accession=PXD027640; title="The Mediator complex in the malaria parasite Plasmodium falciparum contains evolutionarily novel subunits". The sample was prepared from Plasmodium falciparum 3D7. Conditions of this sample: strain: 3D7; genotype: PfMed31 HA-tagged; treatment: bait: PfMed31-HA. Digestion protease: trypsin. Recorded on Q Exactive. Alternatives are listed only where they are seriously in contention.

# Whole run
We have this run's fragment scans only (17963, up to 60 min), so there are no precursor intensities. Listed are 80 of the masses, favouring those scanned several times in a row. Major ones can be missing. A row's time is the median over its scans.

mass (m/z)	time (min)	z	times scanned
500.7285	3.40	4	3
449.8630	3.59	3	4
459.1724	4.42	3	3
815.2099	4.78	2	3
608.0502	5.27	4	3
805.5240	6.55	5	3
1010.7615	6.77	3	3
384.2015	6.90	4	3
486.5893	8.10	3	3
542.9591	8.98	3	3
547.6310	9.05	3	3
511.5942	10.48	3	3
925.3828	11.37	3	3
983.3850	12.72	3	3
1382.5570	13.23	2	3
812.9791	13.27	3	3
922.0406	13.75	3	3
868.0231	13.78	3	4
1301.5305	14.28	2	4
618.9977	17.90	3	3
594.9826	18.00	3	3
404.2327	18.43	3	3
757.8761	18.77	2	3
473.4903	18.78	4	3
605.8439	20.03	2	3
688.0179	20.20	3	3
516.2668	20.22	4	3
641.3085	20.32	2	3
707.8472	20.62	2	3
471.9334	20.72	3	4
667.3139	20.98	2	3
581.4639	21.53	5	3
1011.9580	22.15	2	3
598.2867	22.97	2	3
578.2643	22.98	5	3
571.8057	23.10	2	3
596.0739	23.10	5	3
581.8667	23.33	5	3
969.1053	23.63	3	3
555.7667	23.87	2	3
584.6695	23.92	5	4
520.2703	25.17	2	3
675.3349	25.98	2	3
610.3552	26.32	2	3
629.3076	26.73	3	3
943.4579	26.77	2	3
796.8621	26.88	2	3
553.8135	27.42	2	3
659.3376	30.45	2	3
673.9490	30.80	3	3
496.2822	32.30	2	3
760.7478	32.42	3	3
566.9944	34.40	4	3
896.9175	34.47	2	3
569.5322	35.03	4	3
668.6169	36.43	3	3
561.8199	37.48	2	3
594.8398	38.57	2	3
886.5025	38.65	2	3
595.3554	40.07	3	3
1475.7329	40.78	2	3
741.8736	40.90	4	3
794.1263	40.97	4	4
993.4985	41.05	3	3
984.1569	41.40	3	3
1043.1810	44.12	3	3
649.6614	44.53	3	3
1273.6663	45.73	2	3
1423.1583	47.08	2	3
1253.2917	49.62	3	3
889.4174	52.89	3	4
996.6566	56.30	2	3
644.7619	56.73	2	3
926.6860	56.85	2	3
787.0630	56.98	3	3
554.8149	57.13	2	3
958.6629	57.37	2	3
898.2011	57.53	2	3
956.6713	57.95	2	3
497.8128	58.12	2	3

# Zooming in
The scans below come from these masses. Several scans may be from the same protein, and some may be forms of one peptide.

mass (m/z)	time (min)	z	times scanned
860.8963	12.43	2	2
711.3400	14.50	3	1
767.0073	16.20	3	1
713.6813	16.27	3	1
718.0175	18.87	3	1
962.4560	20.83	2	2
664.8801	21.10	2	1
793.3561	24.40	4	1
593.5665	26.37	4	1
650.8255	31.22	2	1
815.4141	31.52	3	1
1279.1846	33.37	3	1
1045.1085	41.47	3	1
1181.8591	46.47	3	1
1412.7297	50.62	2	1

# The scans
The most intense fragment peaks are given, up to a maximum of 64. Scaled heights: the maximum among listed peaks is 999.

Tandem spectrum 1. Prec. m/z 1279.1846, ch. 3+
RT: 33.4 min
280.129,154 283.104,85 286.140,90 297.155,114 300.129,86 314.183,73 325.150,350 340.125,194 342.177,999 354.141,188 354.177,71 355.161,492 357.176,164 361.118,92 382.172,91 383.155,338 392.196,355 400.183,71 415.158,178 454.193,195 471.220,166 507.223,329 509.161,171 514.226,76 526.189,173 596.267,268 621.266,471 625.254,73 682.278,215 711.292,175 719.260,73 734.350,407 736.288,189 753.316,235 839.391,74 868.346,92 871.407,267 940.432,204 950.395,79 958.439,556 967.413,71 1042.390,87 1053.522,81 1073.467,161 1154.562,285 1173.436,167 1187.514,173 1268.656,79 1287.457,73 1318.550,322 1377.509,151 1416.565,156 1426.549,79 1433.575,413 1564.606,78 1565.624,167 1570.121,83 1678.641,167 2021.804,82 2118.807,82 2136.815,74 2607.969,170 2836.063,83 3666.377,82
Assignment: NNIENNADVVEQNMDDNNNNMDMNDSHLNDMNK
Estimated confidence: 90%
Protein: Uncharacterized protein (PF3D7_0611800, C6KSW2)
Identified fragments:
342.177  b3
958.439  y8
621.266  y5
1433.575  y12
734.350  y6
392.196  y3
325.150  b3-NH3
507.223  y4
1318.550  y11
871.407  y7
753.316  b7-NH3
682.278  b6-NH3
940.432  y8-H2O
454.193  b4-NH3
340.125  internal DSH
415.158  internal NNAD
1187.514  y10
471.220  b4
357.176  internal NIE
1073.467  y9
868.346  b8-NH3
361.118  internal NMD
286.140  internal ADV
300.129  internal NNA
1426.549  y24²⁺
1564.606  y13
314.183  a3
400.183  internal NADV
967.413  b9-NH3

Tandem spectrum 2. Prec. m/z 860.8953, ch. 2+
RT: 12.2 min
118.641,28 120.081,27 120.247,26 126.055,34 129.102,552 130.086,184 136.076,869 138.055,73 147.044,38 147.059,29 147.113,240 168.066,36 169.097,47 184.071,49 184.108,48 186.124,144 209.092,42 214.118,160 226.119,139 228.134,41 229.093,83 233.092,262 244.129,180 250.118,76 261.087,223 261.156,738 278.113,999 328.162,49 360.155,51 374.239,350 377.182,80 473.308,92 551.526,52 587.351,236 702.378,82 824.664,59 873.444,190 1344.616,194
Assignment: YNVNNNEGNN[Deamidated]NVINK
Estimated confidence: 90%
Next best: YNVNNNEGNNN[Deamidated]VINK (5%)
These differ only in where the modification sits.
Protein: Uncharacterized protein (PF3D7_0611800, C6KSW2)
Identified fragments (first sequence):
278.113  b2
136.076  Y immonium
261.156  y2
129.102  y1-H2O
374.239  y3
147.113  y1
587.351  y5
261.087  b2-NH3
1344.616  y12
873.444  y8
130.086  y1-NH3
244.129  y2-NH3
214.118  internal NV
186.124  internal NV-CO
473.308  y4
229.093  internal NN
702.378  y6
377.182  b3
250.118  a2
360.155  b3-NH3
328.162  internal NVN
228.134  internal IN

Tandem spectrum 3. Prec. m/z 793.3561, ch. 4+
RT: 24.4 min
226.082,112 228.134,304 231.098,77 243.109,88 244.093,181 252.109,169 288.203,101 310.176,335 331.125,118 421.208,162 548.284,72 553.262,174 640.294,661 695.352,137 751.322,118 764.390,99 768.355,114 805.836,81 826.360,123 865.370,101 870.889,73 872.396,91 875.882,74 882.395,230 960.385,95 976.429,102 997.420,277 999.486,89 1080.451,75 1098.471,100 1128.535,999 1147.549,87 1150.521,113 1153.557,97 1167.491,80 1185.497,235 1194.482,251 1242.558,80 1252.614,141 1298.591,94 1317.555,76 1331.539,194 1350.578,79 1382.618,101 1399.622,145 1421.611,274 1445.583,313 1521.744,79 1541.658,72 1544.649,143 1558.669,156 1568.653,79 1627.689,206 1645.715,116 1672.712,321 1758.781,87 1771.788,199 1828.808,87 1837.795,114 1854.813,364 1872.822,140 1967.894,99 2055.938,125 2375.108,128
Assignment: NLNEMNRGEEYAHNVTLSTDNQSNEYK
Estimated confidence: 99%
Protein: Uncharacterized protein (PF3D7_0611800, C6KSW2)
Identified fragments:
640.294  y5
1854.813  b16-H2O
310.176  y2
1672.712  b14
228.134  b2
997.420  y8
1421.611  b12
1185.497  y10
882.395  y7
1771.788  b15
244.093  internal NE
553.262  y4
252.109  internal HN
421.208  y3-H2O
1558.669  b13
1399.622  y12
1872.822  b16
2055.938  b18-NH3
751.322  y6-NH3
331.125  internal TDN
768.355  y6
226.082  internal NE-H2O
1382.618  y12-NH3
865.370  y7-NH3
1098.471  y9
1967.894  b17-H2O
1298.591  y11
872.396  b7
243.109  internal NQ
1167.491  y10-H2O
1350.578  b11
1080.451  y9-H2O
1541.658  b13-NH3

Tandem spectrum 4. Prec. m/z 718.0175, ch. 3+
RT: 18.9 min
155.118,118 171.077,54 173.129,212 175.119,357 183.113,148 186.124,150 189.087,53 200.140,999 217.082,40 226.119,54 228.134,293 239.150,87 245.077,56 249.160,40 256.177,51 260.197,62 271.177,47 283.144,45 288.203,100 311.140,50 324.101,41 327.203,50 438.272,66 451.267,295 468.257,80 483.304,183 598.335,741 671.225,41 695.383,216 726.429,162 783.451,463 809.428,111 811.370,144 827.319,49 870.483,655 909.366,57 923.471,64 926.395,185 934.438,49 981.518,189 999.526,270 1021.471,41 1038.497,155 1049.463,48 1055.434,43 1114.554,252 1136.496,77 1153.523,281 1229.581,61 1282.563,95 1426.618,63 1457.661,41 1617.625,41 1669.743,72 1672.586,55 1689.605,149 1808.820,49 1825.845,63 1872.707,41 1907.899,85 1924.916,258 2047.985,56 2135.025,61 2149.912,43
Assignment: NIVRPDNNDDESGKFYIR
Estimated confidence: 99%
Protein: Uncharacterized protein (PF3D7_0611800, C6KSW2)
Identified fragments:
200.140  a2
598.335  y4
870.483  y7
783.451  y6
175.119  y1
451.267  y3
228.134  b2
1153.523  b10
999.526  y8
1924.916  y16
1114.554  y9
695.383  b6
981.518  y8-H2O
483.304  b4
726.429  y5
1038.497  b9
186.124  internal GK
809.428  b7
288.203  y2
1282.563  b11
1907.899  y16-NH3
468.257  internal VRPD
1136.496  b10-NH3
1669.743  y14
923.471  b8
1426.618  b13
1825.845  y15
1229.581  y10
245.077  internal DE
189.087  internal ES-CO
256.177  internal VR
311.140  internal FY
327.203  b3
1808.820  y15-NH3
271.177  y2-NH3
283.144  internal FY-CO
671.225  internal PDNNDD
1021.471  b9-NH3
1457.661  y12
217.082  internal ES

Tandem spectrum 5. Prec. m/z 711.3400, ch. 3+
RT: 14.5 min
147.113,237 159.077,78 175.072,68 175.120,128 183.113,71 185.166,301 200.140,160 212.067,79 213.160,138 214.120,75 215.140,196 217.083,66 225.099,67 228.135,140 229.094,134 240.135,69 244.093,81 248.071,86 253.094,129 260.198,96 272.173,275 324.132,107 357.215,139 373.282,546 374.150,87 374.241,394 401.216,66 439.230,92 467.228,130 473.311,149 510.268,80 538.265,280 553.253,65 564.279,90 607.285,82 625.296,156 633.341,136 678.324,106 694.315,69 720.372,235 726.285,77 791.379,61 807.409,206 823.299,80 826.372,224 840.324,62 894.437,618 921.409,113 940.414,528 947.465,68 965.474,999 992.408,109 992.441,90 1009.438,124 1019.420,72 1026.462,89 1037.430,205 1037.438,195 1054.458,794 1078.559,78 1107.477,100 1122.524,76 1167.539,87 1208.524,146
Assignment: TIDHASSNNNIASSSC[Carbamidomethyl]VNLK
Estimated confidence: 99%
Protein: Uncharacterized protein (PF3D7_0611800, C6KSW2)
Identified fragments:
965.474  y9
1054.458  b10
894.437  y8
940.414  b9
374.241  y3
538.265  b5
147.113  y1
720.372  y6
826.372  b8
807.409  y7
1037.430  b10-NH3
215.140  b2
200.140  internal NI-CO
625.296  b6
473.311  y4
228.135  internal NI
357.215  y3-NH3
633.341  y5
229.094  internal NN
467.228  b4
253.094  internal DH
324.132  internal DHA
260.198  y2
439.230  a4
1026.462  a10
1167.539  b11
374.150  internal C[Carbamidomethyl]VN
248.071  internal SC[Carbamidomethyl]
607.285  b6-H2O
510.268  a5
1078.559  y10
159.077  internal AS
214.120  internal VN
694.315  b7-H2O
947.465  y9-H2O
175.072  internal SS
225.099  internal DH-CO

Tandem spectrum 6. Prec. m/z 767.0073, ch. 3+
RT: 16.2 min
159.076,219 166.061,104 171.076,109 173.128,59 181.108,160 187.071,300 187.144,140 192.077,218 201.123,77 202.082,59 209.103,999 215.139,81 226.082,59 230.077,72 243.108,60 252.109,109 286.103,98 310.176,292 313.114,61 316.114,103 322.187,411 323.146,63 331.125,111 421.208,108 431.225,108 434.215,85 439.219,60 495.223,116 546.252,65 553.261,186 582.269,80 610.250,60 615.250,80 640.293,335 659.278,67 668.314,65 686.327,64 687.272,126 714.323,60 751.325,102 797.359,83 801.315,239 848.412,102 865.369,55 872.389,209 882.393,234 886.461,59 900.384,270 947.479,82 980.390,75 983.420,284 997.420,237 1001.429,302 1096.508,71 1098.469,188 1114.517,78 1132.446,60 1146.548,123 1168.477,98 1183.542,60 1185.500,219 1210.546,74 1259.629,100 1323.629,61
Against scan 3, this peptide measures about 871.40 Da lighter. Shared peaks include scan 3's y2, y4, y5, y7, y8, y9 and y10. Moved by the same mass: scan 3's b13 to 687.272 (b6 here), b14 to 801.315 (b7 here), b15 to 900.384 (b8 here), b16 to 1001.429 (b9 here).
Assignment: GEEYAHNVTLSTDNQSNEYK
Estimated confidence: 99%
Protein: Uncharacterized protein (PF3D7_0611800, C6KSW2)
Identified fragments:
209.103  internal AH
640.293  y5
1001.429  b9
187.071  b2
310.176  y2
983.420  b9-H2O
900.384  b8
801.315  b7
997.420  y8
882.393  y7
1185.500  y10
159.076  a2
872.389  a8
1098.469  y9
553.261  y4
181.108  internal AH-CO
187.144  internal TL-CO
687.272  b6
331.125  internal TDN
252.109  internal HN
421.208  y3-H2O
316.114  b3
751.325  y6-NH3
1168.477  y10-NH3
215.139  internal TL
1114.517  b10
201.123  internal VT
980.390  y8-NH3
230.077  internal DN
1096.508  b10-H2O
659.278  a6
323.146  internal AHN
313.114  internal TDN-H2O
1183.542  b11-H2O
243.108  internal NQ
439.219  y3
173.128  internal VT-CO
202.082  internal SN
865.369  y7-NH3

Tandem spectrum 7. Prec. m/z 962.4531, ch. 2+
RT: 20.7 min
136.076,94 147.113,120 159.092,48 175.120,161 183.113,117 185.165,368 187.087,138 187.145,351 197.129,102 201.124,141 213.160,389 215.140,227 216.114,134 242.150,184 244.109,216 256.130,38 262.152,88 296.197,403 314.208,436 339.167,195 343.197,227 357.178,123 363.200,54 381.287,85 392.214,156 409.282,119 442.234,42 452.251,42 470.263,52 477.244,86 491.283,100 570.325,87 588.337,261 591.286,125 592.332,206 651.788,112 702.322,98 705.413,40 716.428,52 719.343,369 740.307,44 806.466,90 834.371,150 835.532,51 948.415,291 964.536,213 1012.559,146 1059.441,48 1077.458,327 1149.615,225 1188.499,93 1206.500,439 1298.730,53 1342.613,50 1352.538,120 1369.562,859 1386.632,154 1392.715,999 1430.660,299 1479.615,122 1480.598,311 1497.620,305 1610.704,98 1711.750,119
Assignment: LVTLQYEENDQNNTSR
Estimated confidence: 99%
Protein: Uncharacterized protein (PF3D7_0611800, C6KSW2)
Identified fragments:
1369.562  y11
1206.500  y10
314.208  b3
296.197  b3-H2O
213.160  b2
719.343  y6
185.165  a2
187.145  internal TL-CO
1077.458  y9
1480.598  y12-NH3
1497.620  y12
948.415  y8
215.140  internal TL
343.197  internal TLQ
242.150  internal LQ
175.120  y1
834.371  y7
201.124  internal VT
591.286  y5
1479.615  y12-H2O
1352.538  y11-NH3
1711.750  y14
409.282  b4-H2O
183.113  internal VT-H2O
197.129  internal TL-H2O
1610.704  y13
702.322  y6-NH3
136.076  Y immonium
1188.499  y10-H2O
262.152  y2
477.244  y4
363.200  y3
1059.441  y9-H2O
740.307  y12-H2O²⁺

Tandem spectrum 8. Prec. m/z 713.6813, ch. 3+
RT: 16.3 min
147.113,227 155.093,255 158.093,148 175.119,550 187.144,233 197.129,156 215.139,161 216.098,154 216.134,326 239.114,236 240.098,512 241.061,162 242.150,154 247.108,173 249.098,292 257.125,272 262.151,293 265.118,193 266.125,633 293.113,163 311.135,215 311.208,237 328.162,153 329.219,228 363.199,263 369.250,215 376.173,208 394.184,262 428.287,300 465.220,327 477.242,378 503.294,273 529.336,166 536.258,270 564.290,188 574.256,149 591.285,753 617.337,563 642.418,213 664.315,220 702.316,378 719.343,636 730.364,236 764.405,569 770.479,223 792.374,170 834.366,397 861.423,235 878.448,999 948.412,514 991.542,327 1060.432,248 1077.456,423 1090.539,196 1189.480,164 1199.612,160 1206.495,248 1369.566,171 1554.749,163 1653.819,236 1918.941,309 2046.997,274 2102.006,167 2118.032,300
Against scan 7, the neutral mass is about 215.13 Da heavier. Recurring here: that scan's y4, y5, y6, y7, y8, y9, y10 and y11. Moved by the same mass: scan 7's b2 to 428.287 (b4 here), b3 to 529.336 (b5 here).
Assignment: SKLVTLQYEENDQNNTSR
Estimated confidence: 99%
Protein: Uncharacterized protein (PF3D7_0611800, C6KSW2)
Identified fragments:
591.285  y5
719.343  y6
175.119  y1
948.412  y8
1077.456  y9
834.366  y7
477.242  y4
702.316  y6-NH3
216.134  b2
428.287  b4
262.151  y2
363.199  y3
1060.432  y9-NH3
1206.495  y10
311.208  b3-H2O
329.219  b3
770.479  b7
642.418  b6
1369.566  y11
529.336  b5
1189.480  y10-NH3
574.256  y5-NH3
158.093  y1-NH3
Another precursor seems to contribute: HQQAAQQQAVHQQAVHQQAAQQQLNFNTNLR/5 at m/z 713.56, with b2 266.125, b3 394.184, b4 465.220, y4 503.294, b5 536.258, y5 617.337, b6 664.315, y6 764.405, b7 792.374, y7 878.448, b10 1090.539, b14 1554.749, b15 1653.819, b17 1918.941, b18 2046.997, b19 2118.032

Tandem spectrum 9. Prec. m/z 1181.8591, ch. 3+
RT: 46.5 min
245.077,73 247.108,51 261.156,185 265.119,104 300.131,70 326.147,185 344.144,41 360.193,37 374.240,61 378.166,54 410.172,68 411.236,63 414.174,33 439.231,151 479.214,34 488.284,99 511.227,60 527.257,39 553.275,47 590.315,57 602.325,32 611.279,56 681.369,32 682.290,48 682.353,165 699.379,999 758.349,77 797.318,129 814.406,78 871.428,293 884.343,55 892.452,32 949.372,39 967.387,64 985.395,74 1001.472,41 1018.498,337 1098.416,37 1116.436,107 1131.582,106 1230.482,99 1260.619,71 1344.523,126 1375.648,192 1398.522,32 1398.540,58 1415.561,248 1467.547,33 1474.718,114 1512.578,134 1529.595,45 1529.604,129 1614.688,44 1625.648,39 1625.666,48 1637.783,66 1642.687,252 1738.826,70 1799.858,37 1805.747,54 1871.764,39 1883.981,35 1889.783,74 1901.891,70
Assignment: SQGTHGNDSTMNNANIYTYVDEIFGDPNNINK
Estimated confidence: 99%
Protein: Uncharacterized protein (PF3D7_0611800, C6KSW2)
Identified fragments:
699.379  y6
1018.498  y9
871.428  y8
1642.687  b16
1415.561  b14
1375.648  y12
326.147  internal PNN
261.156  y2
682.353  y6-NH3
439.231  internal PNNI
1512.578  b15-NH3
797.318  b8
1529.604  b15
1344.523  b13
1474.718  y13
1116.436  b11
1131.582  y10
265.119  internal YT
488.284  y4
1230.482  b12
814.406  y7
1889.783  b18-NH3
985.395  b10
245.077  internal DE
1260.619  y11
1738.826  y15
1901.891  y16
300.131  internal NNA
1637.783  y14
967.387  b10-H2O
374.240  y3
511.227  b5
1398.540  b14-NH3
884.343  b9
1805.747  b17
378.166  internal YVD
247.108  b5-H2O²⁺
682.290  b7
1625.666  b16-NH3
553.275  internal PNNIN
1614.688  a16
344.144  internal VDE
1001.472  y9-NH3
479.214  internal TYVD
414.174  internal NNAN
602.325  y5

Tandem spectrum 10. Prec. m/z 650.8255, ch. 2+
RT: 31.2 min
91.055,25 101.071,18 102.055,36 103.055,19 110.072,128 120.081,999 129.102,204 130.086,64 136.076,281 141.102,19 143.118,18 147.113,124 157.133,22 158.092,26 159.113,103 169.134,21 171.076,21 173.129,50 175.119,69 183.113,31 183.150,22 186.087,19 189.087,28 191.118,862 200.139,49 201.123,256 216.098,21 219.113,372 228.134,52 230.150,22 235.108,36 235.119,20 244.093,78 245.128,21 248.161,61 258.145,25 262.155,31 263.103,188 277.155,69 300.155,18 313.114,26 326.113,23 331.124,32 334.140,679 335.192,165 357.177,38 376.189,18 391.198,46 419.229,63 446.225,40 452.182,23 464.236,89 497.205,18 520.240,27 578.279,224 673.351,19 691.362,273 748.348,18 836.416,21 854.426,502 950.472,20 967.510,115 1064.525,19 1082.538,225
Assignment: AFDIYLNESTK
Estimated confidence: 99%
Protein: Uncharacterized protein (PF3D7_0611800, C6KSW2)
Identified fragments:
120.081  F immonium
191.118  a2
334.140  b3
854.426  y7
219.113  b2
136.076  Y immonium
691.362  y6
1082.538  y9
578.279  y5
129.102  y1-H2O
263.103  internal FD
335.192  y3
147.113  y1
967.510  y8
464.236  y4
244.093  internal NE
277.155  internal IY
130.086  y1-NH3
248.161  y2
228.134  internal LN
200.139  internal LN-CO
391.198  internal YLN
446.225  y4-H2O
357.177  internal LNE
102.055  E immonium
235.108  internal FD-CO
331.124  internal NES
189.087  internal ST
520.240  internal YLNE
313.114  internal NES-H2O
230.150  y2-H2O
836.416  y7-H2O
216.098  internal NE-CO
171.076  internal ST-H2O
1064.525  y9-H2O
673.351  y6-H2O
376.189  internal FDI

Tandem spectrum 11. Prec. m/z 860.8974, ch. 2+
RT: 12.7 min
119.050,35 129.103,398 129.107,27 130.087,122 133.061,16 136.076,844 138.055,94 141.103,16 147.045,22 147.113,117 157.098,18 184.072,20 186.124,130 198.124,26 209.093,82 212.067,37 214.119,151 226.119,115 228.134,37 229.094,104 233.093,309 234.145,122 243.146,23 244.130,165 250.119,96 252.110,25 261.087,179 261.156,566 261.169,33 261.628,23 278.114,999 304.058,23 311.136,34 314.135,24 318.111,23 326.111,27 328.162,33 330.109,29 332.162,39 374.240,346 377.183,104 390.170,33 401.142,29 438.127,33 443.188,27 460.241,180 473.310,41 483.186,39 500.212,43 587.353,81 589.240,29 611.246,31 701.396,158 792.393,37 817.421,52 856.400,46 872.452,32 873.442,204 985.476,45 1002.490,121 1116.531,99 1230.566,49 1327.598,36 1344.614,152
The same precursor as scan 2. A modification may sit on another residue here, which would move the fragments between the two sites. The peaks in common include scan 2's b3, y1, y2, y3, y4, y5, y8 and y12.
Assignment: YNVNNNEGN[Deamidated]NNVINK
Estimated confidence: 95%
Protein: Uncharacterized protein (PF3D7_0611800, C6KSW2)
Identified fragments:
278.114  b2
136.076  Y immonium
261.156  y2
129.103  y1-H2O
374.240  y3
873.442  y8
261.087  b2-NH3
244.130  y2-NH3
701.396  y6
1344.614  y12
214.119  internal NV
186.124  internal NV-CO
130.087  y1-NH3
1002.490  y9
147.113  y1
229.094  internal NN
377.183  b3
1116.531  y10
250.119  a2
587.353  y5
1230.566  y11
473.310  y4
228.134  internal IN
1327.598  y12-NH3
328.162  internal NVN
401.142  internal GN[Deamidated]NN
443.188  internal N[Deamidated]NNV
243.146  y2-H2O

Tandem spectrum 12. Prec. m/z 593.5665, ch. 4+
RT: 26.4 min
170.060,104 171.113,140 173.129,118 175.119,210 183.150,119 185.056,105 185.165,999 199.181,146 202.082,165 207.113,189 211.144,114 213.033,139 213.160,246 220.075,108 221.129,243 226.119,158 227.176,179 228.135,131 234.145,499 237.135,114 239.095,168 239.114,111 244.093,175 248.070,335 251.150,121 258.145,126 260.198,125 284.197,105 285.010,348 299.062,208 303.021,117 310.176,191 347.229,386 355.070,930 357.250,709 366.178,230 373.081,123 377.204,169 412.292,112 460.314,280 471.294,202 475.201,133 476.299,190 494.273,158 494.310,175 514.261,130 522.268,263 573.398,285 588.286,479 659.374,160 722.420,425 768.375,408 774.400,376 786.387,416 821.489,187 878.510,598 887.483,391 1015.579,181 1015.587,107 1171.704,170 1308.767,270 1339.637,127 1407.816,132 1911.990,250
Assignment: VISC[Carbamidomethyl]NENFVHKENNIIILSK
Estimated confidence: 90%
Protein: Uncharacterized protein (PF3D7_0611800, C6KSW2)
Identified fragments:
185.165  a2
234.145  y2
347.229  y3
573.398  y5
460.314  y4
1308.767  y11
213.160  b2
1171.704  y10
494.273  internal VHKE

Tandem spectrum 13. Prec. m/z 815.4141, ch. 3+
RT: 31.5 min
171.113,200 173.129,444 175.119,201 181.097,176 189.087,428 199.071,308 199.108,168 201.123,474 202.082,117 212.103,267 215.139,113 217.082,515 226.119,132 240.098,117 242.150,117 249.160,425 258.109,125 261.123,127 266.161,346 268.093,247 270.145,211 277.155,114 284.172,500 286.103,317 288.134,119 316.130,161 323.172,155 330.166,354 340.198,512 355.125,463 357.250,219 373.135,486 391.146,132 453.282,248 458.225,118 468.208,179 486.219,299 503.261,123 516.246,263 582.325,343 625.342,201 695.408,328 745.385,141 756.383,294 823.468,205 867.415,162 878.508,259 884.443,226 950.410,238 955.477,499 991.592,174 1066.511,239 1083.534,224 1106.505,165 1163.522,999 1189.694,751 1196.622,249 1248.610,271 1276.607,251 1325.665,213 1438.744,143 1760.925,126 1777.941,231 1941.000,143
Assignment: DTSSLYPNKLEIQAQMNNIHK
Estimated confidence: 99%
Protein: Uncharacterized protein (PF3D7_0611800, C6KSW2)
Identified fragments:
217.082  b2
340.198  internal PNK
284.172  y2
955.477  y8
373.135  b4-H2O
189.087  a2
266.161  y2-H2O
582.325  internal PNKLE
695.408  internal PNKLEI
286.103  b3-H2O
199.071  b2-H2O
486.219  b5-H2O
756.383  y6
1248.610  b11
1196.622  y10
453.282  internal PNKL
1066.511  y9-NH3
1777.941  y15
884.443  y7
1083.534  y9
1325.665  y11
625.342  y5
867.415  y7-NH3
1941.000  y16
1438.744  y12
745.385  b13²⁺
391.146  b4
1760.925  y15-NH3
503.261  internal YPNK

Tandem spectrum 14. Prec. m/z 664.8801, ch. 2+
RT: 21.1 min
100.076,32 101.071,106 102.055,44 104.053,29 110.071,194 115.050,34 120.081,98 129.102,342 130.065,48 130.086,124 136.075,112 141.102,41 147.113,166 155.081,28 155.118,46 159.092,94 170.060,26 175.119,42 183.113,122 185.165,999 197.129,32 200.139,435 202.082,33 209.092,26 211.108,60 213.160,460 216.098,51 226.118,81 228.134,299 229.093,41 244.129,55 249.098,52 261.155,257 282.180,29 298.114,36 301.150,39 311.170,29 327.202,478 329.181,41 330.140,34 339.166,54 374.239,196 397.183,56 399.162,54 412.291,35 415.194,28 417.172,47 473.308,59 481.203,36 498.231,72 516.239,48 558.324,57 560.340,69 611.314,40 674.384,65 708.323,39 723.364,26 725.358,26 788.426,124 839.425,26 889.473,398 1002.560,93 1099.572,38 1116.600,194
Assignment: VINITNNSVINK
Estimated confidence: 99%
Protein: Uncharacterized protein (PF3D7_0611800, C6KSW2)
Identified fragments:
185.165  a2
327.202  b3
213.160  b2
200.139  internal IN-CO
889.473  y8
129.102  y1-H2O
228.134  internal IN
261.155  y2
374.239  y3
1116.600  y10
147.113  y1
788.426  y7
130.086  y1-NH3
1002.560  y9
560.340  y5
674.384  y6
473.308  y4
244.129  y2-NH3
216.098  internal TN
417.172  internal TNNS
329.181  y6-NH3²⁺
229.093  internal NN
301.150  internal NSV
1099.572  y10-NH3
330.140  internal TNN
202.082  internal NS
415.194  internal NNSV
839.425  b8-NH3

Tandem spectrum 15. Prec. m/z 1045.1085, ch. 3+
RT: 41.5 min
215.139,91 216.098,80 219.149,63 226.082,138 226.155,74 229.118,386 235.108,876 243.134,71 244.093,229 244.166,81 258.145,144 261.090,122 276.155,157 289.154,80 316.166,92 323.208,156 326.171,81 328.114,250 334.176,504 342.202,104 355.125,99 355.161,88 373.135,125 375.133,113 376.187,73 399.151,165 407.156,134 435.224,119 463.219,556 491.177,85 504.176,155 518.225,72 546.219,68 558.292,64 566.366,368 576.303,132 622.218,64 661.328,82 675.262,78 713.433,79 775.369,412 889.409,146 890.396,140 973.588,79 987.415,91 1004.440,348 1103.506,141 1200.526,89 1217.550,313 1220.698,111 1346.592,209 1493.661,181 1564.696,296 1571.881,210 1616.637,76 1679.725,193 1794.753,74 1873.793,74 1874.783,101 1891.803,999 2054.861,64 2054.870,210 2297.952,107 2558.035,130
Assignment: SFVEIMENEYPDDAFENVNDNNRDEK
Estimated confidence: 90%
Protein: Uncharacterized protein (PF3D7_0611800, C6KSW2)
Identified fragments:
1891.803  y16
235.108  b2
463.219  b4
334.176  b3
775.369  y6
229.118  internal VE
1004.440  y8
1217.550  y10
1564.696  y13
328.114  internal PDD
244.093  internal EN
2054.870  y17
1346.592  y11
1679.725  y14
1493.661  y12
399.151  internal PDDA
276.155  y2
504.176  internal MENE
258.145  y2-H2O
1103.506  y9
890.396  y7
226.082  internal EN-H2O
407.156  internal NEY
576.303  b5
2558.035  y21
373.135  internal ENE
261.090  internal ME
435.224  a4
375.133  internal MEN
2297.952  y19
342.202  internal VEI
1874.783  y16-NH3
355.125  internal ENE-H2O
316.166  b3-H2O
215.139  internal EI-CO
987.415  y8-NH3
1200.526  y10-NH3
491.177  internal YPDD
661.328  y5
216.098  internal EN-CO
675.262  internal PDDAFE
1794.753  y15
1873.793  y16-H2O
376.187  internal FVE
243.134  internal EI
546.219  internal PDDAF
558.292  b5-H2O

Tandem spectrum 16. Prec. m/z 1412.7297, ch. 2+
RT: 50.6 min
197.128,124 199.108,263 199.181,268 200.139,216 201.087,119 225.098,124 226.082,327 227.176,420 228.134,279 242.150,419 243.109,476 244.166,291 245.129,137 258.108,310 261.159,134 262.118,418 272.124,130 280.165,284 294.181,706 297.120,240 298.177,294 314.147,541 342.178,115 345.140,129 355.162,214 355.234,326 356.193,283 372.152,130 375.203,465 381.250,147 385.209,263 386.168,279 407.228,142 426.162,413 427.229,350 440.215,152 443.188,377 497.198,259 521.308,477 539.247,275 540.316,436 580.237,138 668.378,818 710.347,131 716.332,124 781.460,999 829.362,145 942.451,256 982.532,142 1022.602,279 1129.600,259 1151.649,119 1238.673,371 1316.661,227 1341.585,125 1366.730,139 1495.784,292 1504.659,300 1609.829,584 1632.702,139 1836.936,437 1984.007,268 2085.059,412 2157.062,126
Assignment: IIQNAEATFNINEQSEQIIFNIFK
Estimated confidence: 99%
Protein: Uncharacterized protein (PF3D7_0611800, C6KSW2)
Identified fragments:
781.460  y6
668.378  y5
294.181  y2
1609.829  y13
314.147  internal QNA
521.308  y4
243.109  internal QN
375.203  internal FNI
1836.936  y15
540.316  b5
227.176  b2
242.150  internal IQ
262.118  internal FN
2085.059  y17
443.188  internal QNAE
1238.673  y10
427.229  internal IQNA
355.234  b3
258.108  internal EQ
1495.784  y12
356.193  internal IQN
1022.602  y8
228.134  internal NI
386.168  internal NAEA
1984.007  y16
199.181  a2
200.139  internal NI-CO
1366.730  y11
261.159  internal IF
272.124  internal AEA
372.152  internal NEQ
345.140  internal EQS
2157.062  b19
201.087  internal AE
1151.649  y9
342.178  internal NIN

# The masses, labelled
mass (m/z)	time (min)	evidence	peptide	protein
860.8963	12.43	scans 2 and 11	YNVNNNEGN[Deamidated]NNVINK	Uncharacterized protein (C6KSW2)
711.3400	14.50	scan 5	TIDHASSNNNIASSSC[Carbamidomethyl]VNLK	Uncharacterized protein (C6KSW2)
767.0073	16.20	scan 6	GEEYAHNVTLSTDNQSNEYK	Uncharacterized protein (C6KSW2)
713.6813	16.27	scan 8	SKLVTLQYEENDQNNTSR	Uncharacterized protein (C6KSW2)
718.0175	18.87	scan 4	NIVRPDNNDDESGKFYIR	Uncharacterized protein (C6KSW2)
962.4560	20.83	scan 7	LVTLQYEENDQNNTSR	Uncharacterized protein (C6KSW2)
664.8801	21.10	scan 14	VINITNNSVINK	Uncharacterized protein (C6KSW2)
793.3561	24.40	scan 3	NLNEMNRGEEYAHNVTLSTDNQSNEYK	Uncharacterized protein (C6KSW2)
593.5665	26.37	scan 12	VISC[Carbamidomethyl]NENFVHKENNIIILSK	Uncharacterized protein (C6KSW2)
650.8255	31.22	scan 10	AFDIYLNESTK	Uncharacterized protein (C6KSW2)
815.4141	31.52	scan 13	DTSSLYPNKLEIQAQMNNIHK	Uncharacterized protein (C6KSW2)
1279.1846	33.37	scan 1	NNIENNADVVEQNMDDNNNNMDMNDSHLNDMNK	Uncharacterized protein (C6KSW2)
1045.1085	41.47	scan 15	SFVEIMENEYPDDAFENVNDNNRDEK	Uncharacterized protein (C6KSW2)
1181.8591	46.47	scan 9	SQGTHGNDSTMNNANIYTYVDEIFGDPNNINK	Uncharacterized protein (C6KSW2)
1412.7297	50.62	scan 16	IIQNAEATFNINEQSEQIIFNIFK	Uncharacterized protein (C6KSW2)

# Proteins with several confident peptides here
- Scans 1, 2, 3, 4, 5, 6, 7, 8, 9, 10, 11, 12, 13, 14, 15 and 16: 15 peptides of Uncharacterized protein (PF3D7_0611800, C6KSW2). These scans cover residues 2027-2046, 2501-2521, 2530-2576, 2748-2865, 2881-2891, 3042-3065, 3114-3131 and 3213-3230 of its 3248 residues.